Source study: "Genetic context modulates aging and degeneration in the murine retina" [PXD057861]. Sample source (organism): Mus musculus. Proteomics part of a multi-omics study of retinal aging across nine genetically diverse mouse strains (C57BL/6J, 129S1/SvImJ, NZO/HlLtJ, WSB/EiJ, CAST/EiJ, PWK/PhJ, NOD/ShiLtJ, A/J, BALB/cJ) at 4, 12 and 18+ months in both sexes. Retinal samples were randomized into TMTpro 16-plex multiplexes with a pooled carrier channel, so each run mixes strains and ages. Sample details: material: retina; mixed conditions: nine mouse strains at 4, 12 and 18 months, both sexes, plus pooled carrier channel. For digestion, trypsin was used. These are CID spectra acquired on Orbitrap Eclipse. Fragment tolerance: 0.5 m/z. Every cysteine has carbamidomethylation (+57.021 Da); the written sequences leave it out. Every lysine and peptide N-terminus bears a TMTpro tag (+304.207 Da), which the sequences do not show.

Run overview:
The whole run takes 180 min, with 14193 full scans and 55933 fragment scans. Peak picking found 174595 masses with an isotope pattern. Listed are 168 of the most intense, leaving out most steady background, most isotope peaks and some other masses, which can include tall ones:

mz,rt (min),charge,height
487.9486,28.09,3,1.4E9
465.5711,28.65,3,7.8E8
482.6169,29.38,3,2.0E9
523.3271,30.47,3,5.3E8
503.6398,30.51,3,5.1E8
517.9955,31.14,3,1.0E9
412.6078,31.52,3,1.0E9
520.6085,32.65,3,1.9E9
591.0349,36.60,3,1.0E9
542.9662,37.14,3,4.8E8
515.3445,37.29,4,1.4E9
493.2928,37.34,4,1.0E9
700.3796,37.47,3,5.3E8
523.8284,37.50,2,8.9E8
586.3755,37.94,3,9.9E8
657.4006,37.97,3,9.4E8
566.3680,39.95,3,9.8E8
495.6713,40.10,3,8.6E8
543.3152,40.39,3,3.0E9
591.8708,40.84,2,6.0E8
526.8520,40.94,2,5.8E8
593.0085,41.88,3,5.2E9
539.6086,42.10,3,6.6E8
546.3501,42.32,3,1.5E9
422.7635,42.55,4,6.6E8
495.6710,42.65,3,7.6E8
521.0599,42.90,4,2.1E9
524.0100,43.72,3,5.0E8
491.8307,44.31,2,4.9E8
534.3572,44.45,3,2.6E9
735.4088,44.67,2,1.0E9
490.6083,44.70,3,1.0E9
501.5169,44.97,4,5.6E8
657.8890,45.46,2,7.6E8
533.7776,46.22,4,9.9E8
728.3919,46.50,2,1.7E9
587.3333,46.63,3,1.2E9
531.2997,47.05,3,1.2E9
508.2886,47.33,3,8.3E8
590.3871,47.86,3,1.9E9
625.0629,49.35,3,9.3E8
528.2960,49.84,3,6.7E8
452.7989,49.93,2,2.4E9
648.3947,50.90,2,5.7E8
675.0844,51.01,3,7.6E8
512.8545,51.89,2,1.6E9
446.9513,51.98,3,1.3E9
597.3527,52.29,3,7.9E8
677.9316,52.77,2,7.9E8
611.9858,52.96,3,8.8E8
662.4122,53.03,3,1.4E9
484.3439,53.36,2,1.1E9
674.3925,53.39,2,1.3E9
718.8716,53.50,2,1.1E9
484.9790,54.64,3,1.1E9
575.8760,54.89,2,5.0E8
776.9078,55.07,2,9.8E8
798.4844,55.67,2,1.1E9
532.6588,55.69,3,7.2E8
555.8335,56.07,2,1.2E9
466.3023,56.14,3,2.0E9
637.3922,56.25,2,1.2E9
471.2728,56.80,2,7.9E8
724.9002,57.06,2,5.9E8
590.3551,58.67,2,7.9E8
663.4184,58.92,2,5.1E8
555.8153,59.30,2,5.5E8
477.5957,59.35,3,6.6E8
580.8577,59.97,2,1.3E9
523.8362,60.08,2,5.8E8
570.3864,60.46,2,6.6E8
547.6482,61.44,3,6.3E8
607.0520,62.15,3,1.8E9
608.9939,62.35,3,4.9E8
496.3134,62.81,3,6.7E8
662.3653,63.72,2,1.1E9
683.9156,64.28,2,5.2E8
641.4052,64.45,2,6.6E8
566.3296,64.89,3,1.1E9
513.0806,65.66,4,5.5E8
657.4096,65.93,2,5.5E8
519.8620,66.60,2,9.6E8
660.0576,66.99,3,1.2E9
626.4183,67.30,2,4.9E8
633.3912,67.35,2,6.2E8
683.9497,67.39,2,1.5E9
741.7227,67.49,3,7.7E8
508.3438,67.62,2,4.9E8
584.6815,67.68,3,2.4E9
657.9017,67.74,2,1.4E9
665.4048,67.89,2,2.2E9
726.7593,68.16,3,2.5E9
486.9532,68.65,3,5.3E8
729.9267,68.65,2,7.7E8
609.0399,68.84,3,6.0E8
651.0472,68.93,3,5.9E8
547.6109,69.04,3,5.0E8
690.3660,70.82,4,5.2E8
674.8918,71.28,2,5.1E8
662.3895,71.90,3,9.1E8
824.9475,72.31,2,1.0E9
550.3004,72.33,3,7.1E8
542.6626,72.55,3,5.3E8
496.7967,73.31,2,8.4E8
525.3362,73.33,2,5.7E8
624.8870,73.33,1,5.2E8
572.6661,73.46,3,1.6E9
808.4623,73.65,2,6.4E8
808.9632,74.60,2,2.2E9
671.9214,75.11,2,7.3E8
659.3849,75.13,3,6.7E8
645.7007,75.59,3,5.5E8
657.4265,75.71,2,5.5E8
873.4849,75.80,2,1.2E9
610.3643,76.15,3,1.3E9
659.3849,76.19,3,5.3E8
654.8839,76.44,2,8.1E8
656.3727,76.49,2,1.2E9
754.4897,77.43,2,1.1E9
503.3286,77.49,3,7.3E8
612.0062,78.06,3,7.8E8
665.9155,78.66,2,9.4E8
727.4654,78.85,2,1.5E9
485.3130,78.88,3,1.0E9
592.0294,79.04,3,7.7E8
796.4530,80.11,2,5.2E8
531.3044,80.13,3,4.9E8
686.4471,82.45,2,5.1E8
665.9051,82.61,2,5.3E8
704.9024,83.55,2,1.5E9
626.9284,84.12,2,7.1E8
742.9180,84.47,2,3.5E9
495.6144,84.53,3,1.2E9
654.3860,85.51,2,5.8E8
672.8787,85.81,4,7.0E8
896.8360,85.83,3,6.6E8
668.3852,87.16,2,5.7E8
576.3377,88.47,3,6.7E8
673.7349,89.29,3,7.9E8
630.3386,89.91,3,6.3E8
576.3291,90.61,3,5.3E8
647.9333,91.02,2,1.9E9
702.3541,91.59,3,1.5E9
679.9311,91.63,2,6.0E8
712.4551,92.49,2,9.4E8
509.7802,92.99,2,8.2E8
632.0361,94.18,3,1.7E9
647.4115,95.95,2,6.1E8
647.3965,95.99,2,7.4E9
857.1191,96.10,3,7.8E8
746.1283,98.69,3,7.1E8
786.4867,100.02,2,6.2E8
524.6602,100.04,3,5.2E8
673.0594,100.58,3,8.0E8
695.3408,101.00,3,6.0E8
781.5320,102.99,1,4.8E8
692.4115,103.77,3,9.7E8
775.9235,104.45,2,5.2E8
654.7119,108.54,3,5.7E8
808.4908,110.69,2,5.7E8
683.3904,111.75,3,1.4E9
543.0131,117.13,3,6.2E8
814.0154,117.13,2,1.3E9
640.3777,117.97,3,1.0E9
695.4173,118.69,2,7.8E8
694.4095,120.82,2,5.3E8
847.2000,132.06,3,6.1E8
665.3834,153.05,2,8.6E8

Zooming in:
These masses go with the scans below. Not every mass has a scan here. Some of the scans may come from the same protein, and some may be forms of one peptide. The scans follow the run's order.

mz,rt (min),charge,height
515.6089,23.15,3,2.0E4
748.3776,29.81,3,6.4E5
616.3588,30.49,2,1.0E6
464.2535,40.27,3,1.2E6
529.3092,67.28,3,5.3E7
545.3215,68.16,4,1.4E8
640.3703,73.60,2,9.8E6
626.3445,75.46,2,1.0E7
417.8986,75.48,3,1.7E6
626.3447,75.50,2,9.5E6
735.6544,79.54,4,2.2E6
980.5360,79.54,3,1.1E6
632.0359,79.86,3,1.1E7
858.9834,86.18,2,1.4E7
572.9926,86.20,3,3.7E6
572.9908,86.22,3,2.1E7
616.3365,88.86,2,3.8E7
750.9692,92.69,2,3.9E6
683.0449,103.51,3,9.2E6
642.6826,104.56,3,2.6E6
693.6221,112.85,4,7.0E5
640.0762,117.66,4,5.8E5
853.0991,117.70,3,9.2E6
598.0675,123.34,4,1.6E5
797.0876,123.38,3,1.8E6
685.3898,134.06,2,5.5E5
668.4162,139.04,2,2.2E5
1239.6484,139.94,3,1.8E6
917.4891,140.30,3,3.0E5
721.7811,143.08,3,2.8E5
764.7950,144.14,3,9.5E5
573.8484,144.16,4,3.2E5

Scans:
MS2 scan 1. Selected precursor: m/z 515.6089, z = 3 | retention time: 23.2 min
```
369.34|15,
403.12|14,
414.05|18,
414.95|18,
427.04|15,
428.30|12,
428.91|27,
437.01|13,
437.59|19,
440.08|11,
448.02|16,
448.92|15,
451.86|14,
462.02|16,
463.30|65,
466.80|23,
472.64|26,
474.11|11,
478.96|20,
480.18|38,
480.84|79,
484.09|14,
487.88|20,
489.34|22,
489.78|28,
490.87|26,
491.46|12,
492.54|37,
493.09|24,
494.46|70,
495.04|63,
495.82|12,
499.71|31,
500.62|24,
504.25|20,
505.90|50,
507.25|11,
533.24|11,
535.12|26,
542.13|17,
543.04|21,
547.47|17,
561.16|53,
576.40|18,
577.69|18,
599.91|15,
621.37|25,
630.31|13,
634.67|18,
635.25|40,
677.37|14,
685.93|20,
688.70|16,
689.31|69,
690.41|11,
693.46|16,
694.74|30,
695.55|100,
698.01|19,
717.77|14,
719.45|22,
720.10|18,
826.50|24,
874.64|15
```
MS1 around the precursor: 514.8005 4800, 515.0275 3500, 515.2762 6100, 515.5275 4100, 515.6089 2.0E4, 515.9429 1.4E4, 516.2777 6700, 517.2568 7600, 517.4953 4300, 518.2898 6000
Candidate sequences:
1. TQNAHQVASER, probability 99%
Source protein: Nuclear receptor-interacting protein 1 (Nrip1, Q8CBD1)
Ion assignments:
y_7^2	414.05
b_5^2	428.91
b_6^2	492.54
y_5	561.16
b_9^2	621.37
b_3-H2O	630.31
b_10^2	685.93
y_6	689.31
y_6+i	690.41
b_4	719.45
y_7	826.50

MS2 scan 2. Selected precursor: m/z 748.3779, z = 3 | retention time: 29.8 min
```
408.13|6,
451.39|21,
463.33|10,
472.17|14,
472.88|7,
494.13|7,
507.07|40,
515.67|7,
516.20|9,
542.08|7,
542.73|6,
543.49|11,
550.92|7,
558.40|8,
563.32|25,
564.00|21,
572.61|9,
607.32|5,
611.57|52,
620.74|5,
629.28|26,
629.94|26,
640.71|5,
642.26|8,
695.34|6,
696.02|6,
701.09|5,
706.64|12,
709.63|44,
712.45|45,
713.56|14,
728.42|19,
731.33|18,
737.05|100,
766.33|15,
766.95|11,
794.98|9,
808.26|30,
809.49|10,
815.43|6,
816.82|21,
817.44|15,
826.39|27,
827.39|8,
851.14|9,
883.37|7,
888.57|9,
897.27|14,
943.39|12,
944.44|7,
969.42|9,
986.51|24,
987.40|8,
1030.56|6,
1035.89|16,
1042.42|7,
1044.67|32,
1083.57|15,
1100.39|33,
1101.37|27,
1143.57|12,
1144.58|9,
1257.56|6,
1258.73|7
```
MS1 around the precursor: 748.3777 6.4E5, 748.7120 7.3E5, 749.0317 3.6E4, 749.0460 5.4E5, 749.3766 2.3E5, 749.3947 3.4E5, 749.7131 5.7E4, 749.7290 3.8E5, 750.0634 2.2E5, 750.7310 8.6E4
Candidate sequences:
1. THGQSQSINCNTCK, probability 99%
Source protein: Vascular endothelial zinc finger 1 (Vezf1, Q9Z162)
Ion assignments:
y_1	451.39
b_7-H2O^2	507.07
b_7^2	516.20
b_2	543.49
y_6^2	550.92
b_8-H2O^2	563.32
b_8^2	572.61
y_7^2	607.32
y_2	611.57
b_9^2	629.28
y_3-NH3	695.34
b_10^2	709.63
y_3	712.45
y_3+i	713.56
b_4	728.42
b_11^2	766.33
b_5	815.43
b_12^2	816.82
y_4	826.39
y_4+i	827.39
y_12^2	851.14
b_13^2	897.27
b_6	943.39
b_6+i	944.44
y_5	986.51
y_5+i	987.40
b_7	1030.56
y_6-NH3	1083.57
y_6	1100.39
y_6+i	1101.37
b_8	1143.57
b_8+i	1144.58
b_9	1257.56

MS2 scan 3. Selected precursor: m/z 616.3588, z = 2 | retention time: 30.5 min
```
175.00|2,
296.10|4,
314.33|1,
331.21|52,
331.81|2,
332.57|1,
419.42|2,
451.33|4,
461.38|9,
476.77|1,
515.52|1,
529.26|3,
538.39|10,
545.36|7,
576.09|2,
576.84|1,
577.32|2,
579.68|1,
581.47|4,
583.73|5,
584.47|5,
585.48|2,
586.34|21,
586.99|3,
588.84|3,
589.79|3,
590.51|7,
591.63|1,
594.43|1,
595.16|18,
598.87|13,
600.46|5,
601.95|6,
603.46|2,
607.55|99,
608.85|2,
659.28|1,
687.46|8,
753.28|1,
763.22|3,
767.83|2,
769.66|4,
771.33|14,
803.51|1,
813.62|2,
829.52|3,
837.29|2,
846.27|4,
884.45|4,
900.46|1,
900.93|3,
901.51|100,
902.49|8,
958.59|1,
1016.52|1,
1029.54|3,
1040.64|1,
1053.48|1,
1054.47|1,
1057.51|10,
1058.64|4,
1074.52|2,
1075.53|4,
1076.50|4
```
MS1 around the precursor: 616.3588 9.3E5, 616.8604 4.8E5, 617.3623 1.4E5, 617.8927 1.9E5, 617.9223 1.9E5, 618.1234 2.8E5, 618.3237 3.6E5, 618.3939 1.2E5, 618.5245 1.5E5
Candidate sequences:
1. RPEVDGVR, probability 90%
Source protein: Putative hydrolase DDAH2 (Ddah2, Q99LD8)
Ion assignments:
y_1	175.00
y_3	331.21
b_1	461.38
y_5	545.36
prec-H2O^2	607.55
b_3	687.46
y_7	771.33
b_5-NH3	884.45
b_5	901.51
b_5+i	902.49
a_7	1029.54
b_7	1057.51
b_7+i	1058.64

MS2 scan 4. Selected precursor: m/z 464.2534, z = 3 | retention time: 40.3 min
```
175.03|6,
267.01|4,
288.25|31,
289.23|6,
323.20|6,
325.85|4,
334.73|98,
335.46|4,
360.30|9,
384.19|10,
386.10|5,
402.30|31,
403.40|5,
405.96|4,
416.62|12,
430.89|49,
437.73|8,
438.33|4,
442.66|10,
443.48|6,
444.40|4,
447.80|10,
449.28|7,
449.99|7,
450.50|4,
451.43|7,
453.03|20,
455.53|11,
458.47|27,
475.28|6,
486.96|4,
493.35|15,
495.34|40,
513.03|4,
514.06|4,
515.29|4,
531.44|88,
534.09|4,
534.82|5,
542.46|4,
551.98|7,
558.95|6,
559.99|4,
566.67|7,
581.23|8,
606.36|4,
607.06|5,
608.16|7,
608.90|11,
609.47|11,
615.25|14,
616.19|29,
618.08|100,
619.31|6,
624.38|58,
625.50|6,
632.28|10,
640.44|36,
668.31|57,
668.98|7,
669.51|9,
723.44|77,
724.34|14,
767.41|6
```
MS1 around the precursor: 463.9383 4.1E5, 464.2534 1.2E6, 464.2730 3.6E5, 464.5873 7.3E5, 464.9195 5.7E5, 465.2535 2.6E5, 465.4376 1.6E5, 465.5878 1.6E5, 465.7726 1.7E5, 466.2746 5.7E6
Candidate sequences:
1. TSMVHELNR, probability 99%
Source protein: Protein transport protein Sec61 subunit alpha isoform 1 (Sec61a1, P61620) (or a close relative)
Ion assignments:
y_5^2	334.73
y_6^2 or y_3-H2O	384.19
y_3	402.30
y_3+i	403.40
b_5^2	430.89
prec-H2O^3	458.47
b_2-H2O	475.28
b_2	493.35
b_6^2	495.34
y_4	531.44
b_7^2	551.98
b_3-H2O	606.36
b_8^2	608.90
b_3	624.38
b_3+i	625.50
y_5	668.31
b_4	723.44
b_4+i	724.34
y_6	767.41

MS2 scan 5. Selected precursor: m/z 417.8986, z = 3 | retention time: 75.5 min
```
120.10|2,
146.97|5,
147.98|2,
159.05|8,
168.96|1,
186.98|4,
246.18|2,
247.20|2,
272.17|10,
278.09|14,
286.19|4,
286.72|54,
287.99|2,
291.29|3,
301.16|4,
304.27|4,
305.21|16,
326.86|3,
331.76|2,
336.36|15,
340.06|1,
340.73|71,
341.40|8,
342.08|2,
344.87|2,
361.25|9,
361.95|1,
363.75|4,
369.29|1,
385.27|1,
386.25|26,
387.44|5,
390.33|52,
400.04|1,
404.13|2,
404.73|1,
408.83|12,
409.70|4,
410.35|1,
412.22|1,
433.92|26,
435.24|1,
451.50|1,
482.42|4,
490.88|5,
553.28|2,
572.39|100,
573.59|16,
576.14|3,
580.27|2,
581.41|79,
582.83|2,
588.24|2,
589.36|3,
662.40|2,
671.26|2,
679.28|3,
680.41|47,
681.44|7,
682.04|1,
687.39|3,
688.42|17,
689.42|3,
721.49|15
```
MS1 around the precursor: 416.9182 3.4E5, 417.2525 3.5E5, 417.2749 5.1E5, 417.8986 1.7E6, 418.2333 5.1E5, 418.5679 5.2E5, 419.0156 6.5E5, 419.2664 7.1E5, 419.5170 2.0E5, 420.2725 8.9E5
Candidate sequences:
1. EFVWNPR, probability 99%
Source protein: Sodium/potassium-transporting ATPase subunit beta-2 (Atp1b2, P14231)
Ion assignments:
immonium W	159.05
y_2	272.17
y_4^2	286.72
y_5^2	336.36
b_3^2	340.73
y_3	386.25
y_3+i	387.44
b_4^2	433.92
b_5^2	490.88
y_4	572.39
y_4+i	573.59
b_2	581.41
b_3	680.41
b_3+i	681.44

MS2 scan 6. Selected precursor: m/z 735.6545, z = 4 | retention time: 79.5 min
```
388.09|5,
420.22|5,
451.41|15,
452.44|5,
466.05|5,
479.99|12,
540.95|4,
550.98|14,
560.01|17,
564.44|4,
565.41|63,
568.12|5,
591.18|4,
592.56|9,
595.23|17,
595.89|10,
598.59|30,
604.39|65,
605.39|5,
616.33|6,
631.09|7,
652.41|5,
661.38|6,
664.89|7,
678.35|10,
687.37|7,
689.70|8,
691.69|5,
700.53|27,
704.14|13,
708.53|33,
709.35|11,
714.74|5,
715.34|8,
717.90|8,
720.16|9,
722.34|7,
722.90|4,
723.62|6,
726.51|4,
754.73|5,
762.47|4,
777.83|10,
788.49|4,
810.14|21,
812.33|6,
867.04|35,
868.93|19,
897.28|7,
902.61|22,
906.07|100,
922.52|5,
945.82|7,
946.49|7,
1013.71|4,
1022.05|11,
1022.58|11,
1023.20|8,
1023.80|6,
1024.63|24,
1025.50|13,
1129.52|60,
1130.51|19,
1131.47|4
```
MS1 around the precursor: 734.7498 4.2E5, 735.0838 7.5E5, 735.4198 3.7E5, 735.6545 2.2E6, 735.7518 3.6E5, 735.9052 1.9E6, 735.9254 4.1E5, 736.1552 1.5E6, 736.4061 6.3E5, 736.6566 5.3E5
Candidate sequences:
1. VLVATCTSANGKPPSAVSWETR, probability 99%
Source protein: Nectin-1 (Nectin1, Q9JKF6)
Ion assignments:
y_10^2	565.41
y_4	591.18
b_9^2	604.39
b_3	616.33
y_5	678.35
b_4	687.37
b_5	788.49
y_12^2	810.14
y_13^2	867.04
y_14^2	902.61
b_12^2	906.07
y_10	1129.52
y_10+i	1130.51

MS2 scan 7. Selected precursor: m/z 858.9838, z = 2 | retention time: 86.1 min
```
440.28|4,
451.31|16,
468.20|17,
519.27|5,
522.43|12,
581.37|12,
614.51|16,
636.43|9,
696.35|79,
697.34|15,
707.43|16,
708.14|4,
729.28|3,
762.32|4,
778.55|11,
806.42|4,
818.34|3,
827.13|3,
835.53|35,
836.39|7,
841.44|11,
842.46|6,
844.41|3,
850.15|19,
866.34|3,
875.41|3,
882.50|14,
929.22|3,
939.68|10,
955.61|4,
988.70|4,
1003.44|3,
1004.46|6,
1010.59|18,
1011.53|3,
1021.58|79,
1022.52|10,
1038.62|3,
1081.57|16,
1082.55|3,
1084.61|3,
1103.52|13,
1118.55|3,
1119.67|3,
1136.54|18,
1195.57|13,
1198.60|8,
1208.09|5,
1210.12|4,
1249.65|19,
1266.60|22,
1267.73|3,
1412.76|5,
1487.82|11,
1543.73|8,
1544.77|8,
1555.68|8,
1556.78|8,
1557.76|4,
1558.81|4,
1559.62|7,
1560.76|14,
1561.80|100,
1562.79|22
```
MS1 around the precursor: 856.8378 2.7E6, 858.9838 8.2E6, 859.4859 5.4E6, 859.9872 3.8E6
Candidate sequences:
1. YLDWGAANAK, probability 99%
Source protein: Gamma-crystallin B (Crygb, P04344)
Ion assignments:
a_1	440.28
y_1	451.31
b_1	468.20
y_2	522.43
b_2	581.37
y_3	636.43
b_3	696.35
b_3+i	697.34
y_4	707.43
y_5	778.55
y_6	835.53
y_6+i	836.39
prec-H2O^2	850.15
b_4	882.50
y_7-NH3	1004.46
b_6	1010.59
b_6+i	1011.53
y_7	1021.58
y_7+i	1022.52
b_7	1081.57
b_7+i	1082.55
y_8-H2O	1118.55
y_8-H2O+i	1119.67
y_8	1136.54
b_8	1195.57
y_9	1249.65
b_9	1266.60
b_9+i	1267.73

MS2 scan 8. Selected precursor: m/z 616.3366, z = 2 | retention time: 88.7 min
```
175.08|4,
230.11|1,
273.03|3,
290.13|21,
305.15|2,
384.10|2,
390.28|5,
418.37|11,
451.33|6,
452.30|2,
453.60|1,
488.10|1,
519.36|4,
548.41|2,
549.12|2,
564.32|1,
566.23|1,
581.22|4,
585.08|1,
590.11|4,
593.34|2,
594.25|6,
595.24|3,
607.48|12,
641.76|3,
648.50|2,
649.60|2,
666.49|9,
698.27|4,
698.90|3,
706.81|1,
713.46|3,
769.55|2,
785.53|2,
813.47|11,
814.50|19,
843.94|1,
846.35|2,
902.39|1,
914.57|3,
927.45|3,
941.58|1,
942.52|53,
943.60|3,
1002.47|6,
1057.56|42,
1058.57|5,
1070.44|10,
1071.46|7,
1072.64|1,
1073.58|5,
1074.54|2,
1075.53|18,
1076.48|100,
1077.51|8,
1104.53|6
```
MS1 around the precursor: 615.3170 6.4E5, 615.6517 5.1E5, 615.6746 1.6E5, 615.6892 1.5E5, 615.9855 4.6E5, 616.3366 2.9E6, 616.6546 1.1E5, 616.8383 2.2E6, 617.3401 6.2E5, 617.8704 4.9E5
Candidate sequences:
1. ITFFEDR, probability 99%
Source protein: Gamma-crystallin B (Crygb, P04344) (or a close relative)
Ion assignments:
y_1	175.08
y_2-NH3	273.03
y_2	290.13
a_1	390.28
b_1	418.37
b_2	519.36
prec-H2O^2	607.48
b_3	666.49
y_5	713.46
b_4	813.47
y_6	814.50
a_5	914.57
b_5	942.52
b_5+i	943.60
b_6	1057.56
b_6+i	1058.57

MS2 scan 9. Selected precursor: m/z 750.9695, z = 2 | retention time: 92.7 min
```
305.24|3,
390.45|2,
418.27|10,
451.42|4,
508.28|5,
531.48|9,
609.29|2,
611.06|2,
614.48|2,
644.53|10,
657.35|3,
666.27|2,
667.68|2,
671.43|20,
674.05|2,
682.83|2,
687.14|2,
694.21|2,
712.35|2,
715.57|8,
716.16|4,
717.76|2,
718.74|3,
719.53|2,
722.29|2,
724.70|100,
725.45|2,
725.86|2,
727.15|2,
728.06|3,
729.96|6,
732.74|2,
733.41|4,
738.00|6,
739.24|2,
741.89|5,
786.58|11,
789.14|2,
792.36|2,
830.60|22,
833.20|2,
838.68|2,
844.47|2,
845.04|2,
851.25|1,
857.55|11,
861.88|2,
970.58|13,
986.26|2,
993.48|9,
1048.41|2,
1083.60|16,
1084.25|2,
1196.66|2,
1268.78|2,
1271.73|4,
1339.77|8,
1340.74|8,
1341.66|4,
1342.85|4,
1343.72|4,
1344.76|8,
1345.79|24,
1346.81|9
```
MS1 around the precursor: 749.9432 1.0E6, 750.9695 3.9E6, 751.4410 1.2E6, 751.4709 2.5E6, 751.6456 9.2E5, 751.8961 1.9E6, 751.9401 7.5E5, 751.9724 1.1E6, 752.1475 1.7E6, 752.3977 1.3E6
Candidate sequences:
1. LILADYGK, probability 99%
Source protein: Pre-mRNA-processing-splicing factor 8 (Prpf8, Q99PV0)
Ion assignments:
b_1	418.27
y_1	451.42
y_2	508.28
b_2	531.48
b_3	644.53
y_3	671.43
b_4	715.57
y_4	786.58
b_5	830.60
y_5	857.55
y_6	970.58
y_7	1083.60

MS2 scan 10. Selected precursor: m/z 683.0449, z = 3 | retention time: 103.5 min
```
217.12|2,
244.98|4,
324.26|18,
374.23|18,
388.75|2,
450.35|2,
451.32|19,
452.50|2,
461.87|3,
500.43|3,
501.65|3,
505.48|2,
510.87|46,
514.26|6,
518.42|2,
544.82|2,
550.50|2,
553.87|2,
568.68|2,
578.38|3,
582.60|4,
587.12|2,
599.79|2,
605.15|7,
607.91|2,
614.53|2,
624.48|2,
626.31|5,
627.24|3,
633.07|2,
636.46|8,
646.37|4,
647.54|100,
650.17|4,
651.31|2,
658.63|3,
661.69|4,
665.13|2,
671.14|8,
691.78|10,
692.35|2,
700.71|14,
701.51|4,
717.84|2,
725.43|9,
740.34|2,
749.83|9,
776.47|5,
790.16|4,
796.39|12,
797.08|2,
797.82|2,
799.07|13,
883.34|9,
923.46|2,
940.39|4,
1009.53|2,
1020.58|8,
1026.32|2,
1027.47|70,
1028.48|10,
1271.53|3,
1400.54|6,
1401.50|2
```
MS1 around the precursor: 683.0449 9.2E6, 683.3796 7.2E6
Candidate sequences:
1. CLFASGSPFEPVK, probability 99%
Source protein: NAD-dependent malic enzyme, mitochondrial (Me2, Q99KE1)
Ion assignments:
y_3^2	324.26
y_4^2	388.75
y_1	451.32
y_1+i	452.50
b_6-H2O^2	461.87
y_6^2	510.87
b_7^2	514.26
b_8-H2O^2	553.87
b_2	578.38
y_9^2	626.31
b_9^2	636.46
y_3	647.54
b_10-H2O^2	691.78
b_10^2	700.71
b_3	725.43
b_11^2	749.83
y_4	776.47
b_4	796.39
b_12^2	799.07
b_5	883.34
y_5	923.46
b_6	940.39
y_6	1020.58
b_7	1027.47
b_7+i	1028.48
b_9	1271.53
b_10	1400.54
b_10+i	1401.50

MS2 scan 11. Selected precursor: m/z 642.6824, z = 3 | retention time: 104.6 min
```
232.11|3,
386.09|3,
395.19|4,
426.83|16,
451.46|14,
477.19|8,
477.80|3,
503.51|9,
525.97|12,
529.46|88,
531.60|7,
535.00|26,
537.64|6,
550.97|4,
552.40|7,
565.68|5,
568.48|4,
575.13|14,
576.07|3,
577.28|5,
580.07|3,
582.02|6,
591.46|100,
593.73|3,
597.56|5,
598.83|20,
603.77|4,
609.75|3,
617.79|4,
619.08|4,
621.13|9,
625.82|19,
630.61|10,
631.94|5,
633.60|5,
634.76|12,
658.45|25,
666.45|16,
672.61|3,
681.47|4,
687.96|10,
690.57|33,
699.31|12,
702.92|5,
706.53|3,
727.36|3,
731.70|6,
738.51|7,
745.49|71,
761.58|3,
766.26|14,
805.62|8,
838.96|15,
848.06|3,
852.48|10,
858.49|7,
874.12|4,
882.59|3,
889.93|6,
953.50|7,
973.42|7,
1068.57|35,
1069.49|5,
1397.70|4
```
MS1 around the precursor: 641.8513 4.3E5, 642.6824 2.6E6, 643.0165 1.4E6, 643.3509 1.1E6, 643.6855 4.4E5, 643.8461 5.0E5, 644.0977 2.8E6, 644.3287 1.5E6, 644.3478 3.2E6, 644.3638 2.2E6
Candidate sequences:
1. VVYWTDISEPSIGR, probability 99%
Source protein: Nidogen-1 (Nid1, P10493)
Ion assignments:
y_2	232.11
b_4^2	426.83
b_2	503.51
y_5	529.46
b_6^2	535.00
b_7^2	591.46
b_8-H2O^2	625.82
y_11^2	630.61
b_8^2	634.76
y_6	658.45
b_3	666.45
b_9-H2O^2	690.57
b_9^2	699.31
y_7	745.49
b_12-H2O^2	838.96
b_12^2	848.06
b_4	852.48
y_8	858.49
b_5	953.50
y_9	973.42
b_6	1068.57
b_6+i	1069.49
b_9	1397.70

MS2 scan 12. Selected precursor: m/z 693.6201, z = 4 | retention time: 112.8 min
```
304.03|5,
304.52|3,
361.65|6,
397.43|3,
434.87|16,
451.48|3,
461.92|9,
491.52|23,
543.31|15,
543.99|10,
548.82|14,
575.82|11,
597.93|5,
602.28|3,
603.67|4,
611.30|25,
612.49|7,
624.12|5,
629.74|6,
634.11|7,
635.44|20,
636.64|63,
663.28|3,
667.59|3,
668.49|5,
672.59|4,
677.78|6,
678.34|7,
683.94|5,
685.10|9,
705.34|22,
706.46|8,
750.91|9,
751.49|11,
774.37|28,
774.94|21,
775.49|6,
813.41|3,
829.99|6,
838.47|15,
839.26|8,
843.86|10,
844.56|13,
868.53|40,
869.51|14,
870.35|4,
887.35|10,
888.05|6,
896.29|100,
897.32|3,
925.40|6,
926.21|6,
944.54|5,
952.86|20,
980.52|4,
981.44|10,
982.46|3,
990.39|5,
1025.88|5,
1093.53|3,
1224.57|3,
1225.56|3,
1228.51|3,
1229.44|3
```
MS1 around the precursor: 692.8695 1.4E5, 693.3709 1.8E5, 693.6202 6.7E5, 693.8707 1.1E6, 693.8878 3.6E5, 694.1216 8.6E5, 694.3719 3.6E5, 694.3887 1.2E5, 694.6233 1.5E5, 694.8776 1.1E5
Candidate sequences:
1. ITDAYLDQYLWYEADKR, probability 99%
Source protein: Pre-mRNA-processing-splicing factor 8 (Prpf8, Q99PV0)
Ion assignments:
b_5^2	434.87
y_5^2	461.92
b_6^2 or a_2	491.52
y_6^2	543.31
b_7^2	548.82
y_12^3	635.44
y_7^2	636.64
b_4	705.34
b_4+i	706.46
b_10^2	750.91
y_9^2	774.37
y_10^2	838.47
b_11^2	843.86
b_5	868.53
b_5+i	869.51
y_11-NH3^2 or y_11-H2O^2	887.35
y_11^2	896.29
b_12^2	925.40
y_12^2	952.86
b_6	981.44
b_6+i	982.46
b_8	1224.57

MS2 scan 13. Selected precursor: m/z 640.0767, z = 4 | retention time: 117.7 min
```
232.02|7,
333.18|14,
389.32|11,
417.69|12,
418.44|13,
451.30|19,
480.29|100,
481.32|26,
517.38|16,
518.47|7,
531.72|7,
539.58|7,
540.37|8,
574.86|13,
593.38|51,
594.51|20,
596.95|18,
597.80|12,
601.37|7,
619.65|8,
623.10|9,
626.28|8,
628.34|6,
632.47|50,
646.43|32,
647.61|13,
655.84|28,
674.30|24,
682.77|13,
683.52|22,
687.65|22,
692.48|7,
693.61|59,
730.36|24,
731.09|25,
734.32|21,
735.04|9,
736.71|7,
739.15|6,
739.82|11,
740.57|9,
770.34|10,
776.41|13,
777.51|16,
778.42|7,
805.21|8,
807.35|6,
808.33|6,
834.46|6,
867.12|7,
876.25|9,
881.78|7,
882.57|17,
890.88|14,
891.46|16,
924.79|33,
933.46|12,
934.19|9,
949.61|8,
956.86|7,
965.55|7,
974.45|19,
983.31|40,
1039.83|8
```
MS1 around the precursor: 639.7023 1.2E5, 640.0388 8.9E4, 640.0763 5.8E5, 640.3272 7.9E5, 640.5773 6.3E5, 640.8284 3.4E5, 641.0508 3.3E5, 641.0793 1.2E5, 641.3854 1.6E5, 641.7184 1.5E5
Candidate sequences:
1. IVEMGDENATLDGTDVLFTGR, probability 99%
Source protein: Putative hydrolase DDAH2 (Ddah2, Q99LD8)
Ion assignments:
y_2	232.02
y_3	333.18
b_1	418.44
y_4	480.29
y_4+i	481.32
b_2	517.38
y_5	593.38
y_5+i	594.51
b_3-H2O	628.34
b_9^2	632.47
b_3	646.43
b_3+i	647.61
b_10^2	682.77
y_13^2	683.52
y_6	692.48
b_11-H2O^2	730.36
b_4	777.51
b_4+i	778.42
y_15^2	805.21
y_7	807.35
b_5	834.46
b_14-H2O^2	867.12
b_14^2	876.25
y_17^2	890.88
b_15-H2O^2	924.79
b_15^2	933.46
b_6	949.61
y_9	965.55
b_16^2	983.31

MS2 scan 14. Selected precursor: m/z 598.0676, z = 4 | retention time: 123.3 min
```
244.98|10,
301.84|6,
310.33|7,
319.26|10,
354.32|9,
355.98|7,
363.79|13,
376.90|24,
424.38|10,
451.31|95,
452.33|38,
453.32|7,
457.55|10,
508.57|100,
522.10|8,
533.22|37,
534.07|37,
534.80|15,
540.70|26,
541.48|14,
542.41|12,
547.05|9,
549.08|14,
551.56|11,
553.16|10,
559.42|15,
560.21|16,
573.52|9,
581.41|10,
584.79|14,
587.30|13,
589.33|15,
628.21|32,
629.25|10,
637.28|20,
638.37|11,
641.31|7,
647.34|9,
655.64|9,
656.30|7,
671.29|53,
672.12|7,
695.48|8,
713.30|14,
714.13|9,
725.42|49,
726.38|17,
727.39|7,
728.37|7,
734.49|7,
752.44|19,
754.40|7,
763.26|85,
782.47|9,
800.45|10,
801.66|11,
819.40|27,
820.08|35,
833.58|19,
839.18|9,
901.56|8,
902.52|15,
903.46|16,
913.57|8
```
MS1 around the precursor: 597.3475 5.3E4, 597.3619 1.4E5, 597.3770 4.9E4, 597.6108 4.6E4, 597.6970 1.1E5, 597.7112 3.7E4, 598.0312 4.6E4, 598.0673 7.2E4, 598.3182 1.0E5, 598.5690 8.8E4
Candidate sequences:
1. FVSSPEEVMDVIDEGK, probability 99%
Source protein: Kinesin heavy chain isoform 5C (Kif5c, P28738)
Ion assignments:
y_3^2	319.26
y_4^2	376.90
y_1	451.31
b_8-H2O^2	581.41
y_3	637.28
b_9^2	656.30
b_10^2	713.30
b_4	725.42
b_4+i	726.38
y_4-H2O	734.49
y_4	752.44
b_11^2	763.26
b_12^2	819.40

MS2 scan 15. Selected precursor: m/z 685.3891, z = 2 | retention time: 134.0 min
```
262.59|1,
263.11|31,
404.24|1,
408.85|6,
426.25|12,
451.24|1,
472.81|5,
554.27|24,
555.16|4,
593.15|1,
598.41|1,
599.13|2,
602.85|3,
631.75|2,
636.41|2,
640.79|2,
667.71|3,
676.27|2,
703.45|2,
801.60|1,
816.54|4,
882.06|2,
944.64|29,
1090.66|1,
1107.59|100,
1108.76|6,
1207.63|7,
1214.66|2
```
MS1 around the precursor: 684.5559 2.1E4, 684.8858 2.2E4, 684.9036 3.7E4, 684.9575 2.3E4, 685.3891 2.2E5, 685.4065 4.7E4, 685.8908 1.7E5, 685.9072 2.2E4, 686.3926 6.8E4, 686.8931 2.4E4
Candidate sequences:
1. VLEGLQYPF, probability 99%
Source protein: Nidogen-1 (Nid1, P10493)
Ion assignments:
y_2	263.11
y_3	426.25
y_4	554.27
y_4+i	555.16
prec-H2O^2	676.27
b_4	703.45
b_5	816.54
b_6	944.64
b_7-NH3	1090.66
b_7	1107.59
b_7+i	1108.76

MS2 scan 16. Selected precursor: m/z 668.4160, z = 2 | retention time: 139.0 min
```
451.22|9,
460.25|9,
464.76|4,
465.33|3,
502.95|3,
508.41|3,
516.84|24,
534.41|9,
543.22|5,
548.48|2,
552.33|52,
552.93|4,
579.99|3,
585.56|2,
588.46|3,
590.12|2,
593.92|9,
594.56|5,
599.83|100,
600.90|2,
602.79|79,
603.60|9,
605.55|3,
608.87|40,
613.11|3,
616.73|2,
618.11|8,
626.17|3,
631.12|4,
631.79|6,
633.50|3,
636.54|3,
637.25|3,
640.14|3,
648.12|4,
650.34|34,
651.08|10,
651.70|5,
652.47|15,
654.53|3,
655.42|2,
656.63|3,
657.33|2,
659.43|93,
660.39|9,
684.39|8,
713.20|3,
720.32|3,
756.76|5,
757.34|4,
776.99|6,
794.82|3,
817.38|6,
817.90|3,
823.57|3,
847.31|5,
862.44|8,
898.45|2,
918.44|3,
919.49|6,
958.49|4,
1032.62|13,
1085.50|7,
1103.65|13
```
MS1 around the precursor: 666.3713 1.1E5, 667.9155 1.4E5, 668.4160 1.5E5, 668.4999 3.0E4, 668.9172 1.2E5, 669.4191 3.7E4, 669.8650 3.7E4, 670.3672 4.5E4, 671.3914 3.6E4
Candidate sequences:
1. IAYPLGLATL, probability 95%
Source protein: MICOS complex subunit Mic27 (Apool, Q78IK4)
Ion assignments:
b_3	652.47
prec-H2O^2	659.43
y_7	684.39
b_5	862.44
y_9	918.44
b_6	919.49
b_7	1032.62
b_8	1103.65

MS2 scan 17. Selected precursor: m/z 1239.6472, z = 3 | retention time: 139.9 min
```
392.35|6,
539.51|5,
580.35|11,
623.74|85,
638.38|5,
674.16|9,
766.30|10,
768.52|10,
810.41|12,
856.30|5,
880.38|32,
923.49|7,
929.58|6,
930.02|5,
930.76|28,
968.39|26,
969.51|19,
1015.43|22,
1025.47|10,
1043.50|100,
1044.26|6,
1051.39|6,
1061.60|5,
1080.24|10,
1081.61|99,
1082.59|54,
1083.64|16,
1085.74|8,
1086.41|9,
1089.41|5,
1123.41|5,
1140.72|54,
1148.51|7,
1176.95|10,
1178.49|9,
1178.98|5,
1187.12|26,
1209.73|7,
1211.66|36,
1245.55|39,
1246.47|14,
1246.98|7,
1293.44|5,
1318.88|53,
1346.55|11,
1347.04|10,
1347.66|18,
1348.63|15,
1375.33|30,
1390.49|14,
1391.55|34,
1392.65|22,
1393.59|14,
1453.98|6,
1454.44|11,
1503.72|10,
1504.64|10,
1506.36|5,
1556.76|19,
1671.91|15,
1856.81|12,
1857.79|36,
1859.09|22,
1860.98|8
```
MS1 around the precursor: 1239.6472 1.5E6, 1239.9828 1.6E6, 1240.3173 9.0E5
Candidate sequences:
1. SN(+0.98)YVSLLPDVYDWPESSLTPPQITEEK, probability 50%
2. SNYVSLLPDVYDWPESSLTPPQITEEK isolated at M+1, probability 25%
Source protein: NAD-dependent malic enzyme, mitochondrial (Me2, Q99KE1), if the peptide is right
Ion assignments (best match):
b_1	392.35
y_2	580.35
y_8^2	623.74
y_9^2	674.16
y_4	810.41
b_5	856.30
y_5	923.49
b_13^2	929.58
y_14^2	930.76
y_6	1051.39
b_16^2	1086.41
y_7	1148.51
b_18-H2O^2	1176.95
y_18^2	1211.66
y_8	1245.55
y_8+i	1246.47
y_9	1346.55
b_23^2	1454.44
b_11	1556.76
b_12	1671.91
b_13	1857.79

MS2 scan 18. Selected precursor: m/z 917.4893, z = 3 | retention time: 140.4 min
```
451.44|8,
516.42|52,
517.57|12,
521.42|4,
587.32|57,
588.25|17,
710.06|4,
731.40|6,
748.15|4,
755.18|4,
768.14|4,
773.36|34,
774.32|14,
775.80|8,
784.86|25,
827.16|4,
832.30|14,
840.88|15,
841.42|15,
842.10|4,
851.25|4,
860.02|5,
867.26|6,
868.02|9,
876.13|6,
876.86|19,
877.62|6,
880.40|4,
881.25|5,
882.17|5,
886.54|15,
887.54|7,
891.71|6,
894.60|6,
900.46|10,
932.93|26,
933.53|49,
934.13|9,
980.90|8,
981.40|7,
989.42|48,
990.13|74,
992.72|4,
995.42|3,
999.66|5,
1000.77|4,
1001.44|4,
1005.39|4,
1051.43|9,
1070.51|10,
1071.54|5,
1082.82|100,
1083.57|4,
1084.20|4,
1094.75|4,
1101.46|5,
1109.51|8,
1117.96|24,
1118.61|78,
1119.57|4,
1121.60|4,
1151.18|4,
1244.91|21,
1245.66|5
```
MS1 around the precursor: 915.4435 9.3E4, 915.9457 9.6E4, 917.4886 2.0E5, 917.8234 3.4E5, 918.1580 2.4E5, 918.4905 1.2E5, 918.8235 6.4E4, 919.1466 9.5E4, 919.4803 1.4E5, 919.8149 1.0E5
Candidate sequences:
1. DTPLYTDNTANGIALLWAPRPF, probability 99%
Source protein: Pre-mRNA-processing-splicing factor 8 (Prpf8, Q99PV0)
Ion assignments:
y_4	516.42
y_4+i	517.57
b_2	521.42
y_5	587.32
y_5+i	588.25
b_4	731.40
y_6	773.36
y_6+i	774.32
b_12^2	784.86
b_13-H2O^2 or b_13-NH3^2	832.30
b_13^2	841.42
b_14^2	876.86
y_7	886.54
y_7+i	887.54
b_5	894.60
b_15^2	932.93
b_16^2	989.42
b_6	995.42
y_8	999.66
y_9	1070.51
y_9+i	1071.54
b_17^2	1082.82
b_18^2	1117.96
b_20^2	1244.91

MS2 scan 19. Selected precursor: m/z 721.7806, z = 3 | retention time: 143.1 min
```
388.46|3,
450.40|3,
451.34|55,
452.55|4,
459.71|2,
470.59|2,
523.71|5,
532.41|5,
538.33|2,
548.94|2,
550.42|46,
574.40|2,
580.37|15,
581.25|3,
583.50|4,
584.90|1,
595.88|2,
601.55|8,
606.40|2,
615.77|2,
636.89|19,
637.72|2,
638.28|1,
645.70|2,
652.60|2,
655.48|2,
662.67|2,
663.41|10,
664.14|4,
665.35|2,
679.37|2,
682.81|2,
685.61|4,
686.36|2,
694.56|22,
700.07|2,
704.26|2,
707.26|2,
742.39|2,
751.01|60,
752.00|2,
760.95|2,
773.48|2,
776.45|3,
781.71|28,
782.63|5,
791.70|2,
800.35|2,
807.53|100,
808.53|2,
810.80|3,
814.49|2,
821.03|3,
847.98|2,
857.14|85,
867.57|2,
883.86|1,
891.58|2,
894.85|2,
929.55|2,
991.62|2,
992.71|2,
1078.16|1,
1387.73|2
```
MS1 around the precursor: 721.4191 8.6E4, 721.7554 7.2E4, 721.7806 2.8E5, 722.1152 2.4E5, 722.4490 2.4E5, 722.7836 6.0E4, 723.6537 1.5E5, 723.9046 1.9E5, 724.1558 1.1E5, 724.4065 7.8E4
Candidate sequences:
1. AVVNTQELLDLLVK, probability 99%
Source protein: Pre-mRNA-processing-splicing factor 8 (Prpf8, Q99PV0)
Ion assignments:
y_1	451.34
b_7^2	523.71
y_2-H2O	532.41
y_2	550.42
b_3	574.40
b_8^2	580.37
b_9^2	636.89
y_3	663.41
b_10-H2O^2	685.61
b_10^2	694.56
b_11^2	751.01
y_4	776.45
b_12^2	807.53
b_13^2	857.14

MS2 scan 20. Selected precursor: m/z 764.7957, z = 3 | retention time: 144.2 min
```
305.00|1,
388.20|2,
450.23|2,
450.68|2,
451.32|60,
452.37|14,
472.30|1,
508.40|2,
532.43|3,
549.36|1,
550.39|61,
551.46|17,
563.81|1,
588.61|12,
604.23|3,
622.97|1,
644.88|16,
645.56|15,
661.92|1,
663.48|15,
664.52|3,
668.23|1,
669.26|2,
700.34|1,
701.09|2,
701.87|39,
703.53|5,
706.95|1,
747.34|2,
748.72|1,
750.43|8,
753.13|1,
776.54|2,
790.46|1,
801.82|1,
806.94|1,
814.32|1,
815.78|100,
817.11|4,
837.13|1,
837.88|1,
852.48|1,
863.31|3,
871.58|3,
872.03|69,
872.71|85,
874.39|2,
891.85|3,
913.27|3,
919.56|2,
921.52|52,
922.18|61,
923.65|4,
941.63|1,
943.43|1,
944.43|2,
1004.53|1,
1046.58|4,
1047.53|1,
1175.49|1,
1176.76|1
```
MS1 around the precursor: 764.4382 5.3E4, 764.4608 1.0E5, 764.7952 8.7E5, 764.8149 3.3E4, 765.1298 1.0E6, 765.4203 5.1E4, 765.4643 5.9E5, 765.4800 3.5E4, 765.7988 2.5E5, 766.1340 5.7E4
Relative to scan 19, the neutral mass is about 129.05 Da heavier. Shared peaks include that scan's y_1, y_2, y_3 and y_4. Shifted by that mass, divided by the ion's charge: that scan's b_3 to 703.53 (b_4 here), b_7^2 to 588.61 (b_8^2 here), b_8^2 to 644.88 (b_9^2 here), b_9^2 to 701.87 (b_10^2 here), b_11^2 to 815.78 (b_12^2 here).
Candidate sequences:
1. EAVVNTQELLDLLVK, probability 99%
Source protein: Pre-mRNA-processing-splicing factor 8 (Prpf8, Q99PV0)
Ion assignments:
y_1	451.32
y_1+i	452.37
y_2-H2O	532.43
y_2	550.39
y_2+i	551.46
b_8^2	588.61
b_3	604.23
b_9^2	644.88
y_3	663.48
y_3+i	664.52
b_10^2	701.87
b_4	703.53
y_4	776.54
b_12^2	815.78
b_13^2	872.03
b_14^2	921.52
b_7	1046.58
b_7+i	1047.53

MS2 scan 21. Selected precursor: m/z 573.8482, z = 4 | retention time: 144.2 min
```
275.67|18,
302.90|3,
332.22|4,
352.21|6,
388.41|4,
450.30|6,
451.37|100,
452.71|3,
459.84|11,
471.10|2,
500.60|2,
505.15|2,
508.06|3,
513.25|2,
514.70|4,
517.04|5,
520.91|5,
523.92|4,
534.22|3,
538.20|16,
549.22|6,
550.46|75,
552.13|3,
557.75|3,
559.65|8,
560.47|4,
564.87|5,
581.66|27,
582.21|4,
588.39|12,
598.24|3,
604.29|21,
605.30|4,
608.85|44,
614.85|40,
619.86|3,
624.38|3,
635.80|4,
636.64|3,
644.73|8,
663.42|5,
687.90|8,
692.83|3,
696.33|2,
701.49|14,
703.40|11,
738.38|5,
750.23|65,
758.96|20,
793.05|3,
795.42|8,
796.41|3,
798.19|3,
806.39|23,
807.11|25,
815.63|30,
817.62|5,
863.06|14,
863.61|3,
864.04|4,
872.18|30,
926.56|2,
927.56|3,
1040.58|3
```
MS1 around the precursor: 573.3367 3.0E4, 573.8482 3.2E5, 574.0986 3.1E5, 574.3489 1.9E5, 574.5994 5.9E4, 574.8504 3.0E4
The same neutral mass as scan 20, in a different charge state and at about the same time. Recurring here: that scan's b_8^2, b_9^2, b_10^2, b_12^2, b_13^2, y_1, y_2 and y_3.
Candidate sequences:
1. EAVVNTQELLDLLVK, probability 99%
Source protein: Pre-mRNA-processing-splicing factor 8 (Prpf8, Q99PV0)
Ion assignments:
y_2^2	275.67
y_1	451.37
b_6^2	459.84
y_2	550.46
b_8^2	588.39
b_3	604.29
b_3+i	605.30
b_9^2	644.73
y_3	663.42
y_9^2	687.90
b_10^2	701.49
b_4	703.40
b_11-H2O^2	750.23
b_11^2	758.96
y_11^2	795.42
b_12-H2O^2	806.39
b_12^2	815.63
b_5	817.62
b_13-H2O^2	863.06
b_13^2	872.18

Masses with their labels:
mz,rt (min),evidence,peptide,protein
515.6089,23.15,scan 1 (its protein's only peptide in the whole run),TQNAHQVASER,Nrip1 (rests on one peptide)
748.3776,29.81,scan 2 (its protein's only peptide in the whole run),THGQSQSINCNTCK,Vezf1 (rests on one peptide)
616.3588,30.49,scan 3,RPEVDGVR,Ddah2
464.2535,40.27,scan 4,TSMVHELNR,Sec61a1 (or a close relative)
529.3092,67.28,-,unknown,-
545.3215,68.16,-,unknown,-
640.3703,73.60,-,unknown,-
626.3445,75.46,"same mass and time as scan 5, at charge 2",EFVWNPR,Atp1b2
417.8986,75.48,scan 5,EFVWNPR,Atp1b2
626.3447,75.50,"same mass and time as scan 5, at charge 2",EFVWNPR,Atp1b2
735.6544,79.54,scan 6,VLVATCTSANGKPPSAVSWETR,Nectin1
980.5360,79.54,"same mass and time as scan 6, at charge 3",VLVATCTSANGKPPSAVSWETR,Nectin1
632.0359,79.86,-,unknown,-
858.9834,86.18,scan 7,YLDWGAANAK,Crygb
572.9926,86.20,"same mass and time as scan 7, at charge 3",YLDWGAANAK,Crygb
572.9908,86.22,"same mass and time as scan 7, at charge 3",YLDWGAANAK,Crygb
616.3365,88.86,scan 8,ITFFEDR,Crygb (or a close relative)
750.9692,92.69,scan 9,LILADYGK,Prpf8
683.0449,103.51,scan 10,CLFASGSPFEPVK,Me2
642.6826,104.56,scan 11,VVYWTDISEPSIGR,Nid1
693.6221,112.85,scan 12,ITDAYLDQYLWYEADKR,Prpf8
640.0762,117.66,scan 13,IVEMGDENATLDGTDVLFTGR,Ddah2
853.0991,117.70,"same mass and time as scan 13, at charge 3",IVEMGDENATLDGTDVLFTGR,Ddah2
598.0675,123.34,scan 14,FVSSPEEVMDVIDEGK,Kif5c
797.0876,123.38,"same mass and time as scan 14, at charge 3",FVSSPEEVMDVIDEGK,Kif5c
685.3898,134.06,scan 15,VLEGLQYPF,Nid1
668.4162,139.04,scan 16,IAYPLGLATL,Apool
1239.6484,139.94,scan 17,SN(+0.98)YVSLLPDVYDWPESSLTPPQITEEK (uncertain),"Me2, if the peptide is right"
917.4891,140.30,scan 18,DTPLYTDNTANGIALLWAPRPF,Prpf8
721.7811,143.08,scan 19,AVVNTQELLDLLVK,Prpf8
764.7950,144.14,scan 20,EAVVNTQELLDLLVK,Prpf8
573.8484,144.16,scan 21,EAVVNTQELLDLLVK,Prpf8

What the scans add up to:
- Scans 3 and 13: 2 peptides of Putative hydrolase DDAH2 (Ddah2, Q99LD8). These scans cover residues 97-104 and 114-134 of its 285 residues.
- Scans 7 and 8: 2 peptides of Gamma-crystallin B (Crygb, P04344). These scans cover residues 4-10 and 155-164 of its 175 residues. 1 of the peptides could also come from a close relative.
- Scans 9, 12, 18, 19, 20 and 21: 5 peptides of Pre-mRNA-processing-splicing factor 8 (Prpf8, Q99PV0). These scans cover residues 390-411, 917-933, 1276-1290 and 1986-1993 of its 2335 residues.
- Scans 11 and 15: 2 peptides of Nidogen-1 (Nid1, P10493). These scans cover residues 989-1002 and 1144-1152 of its 1245 residues.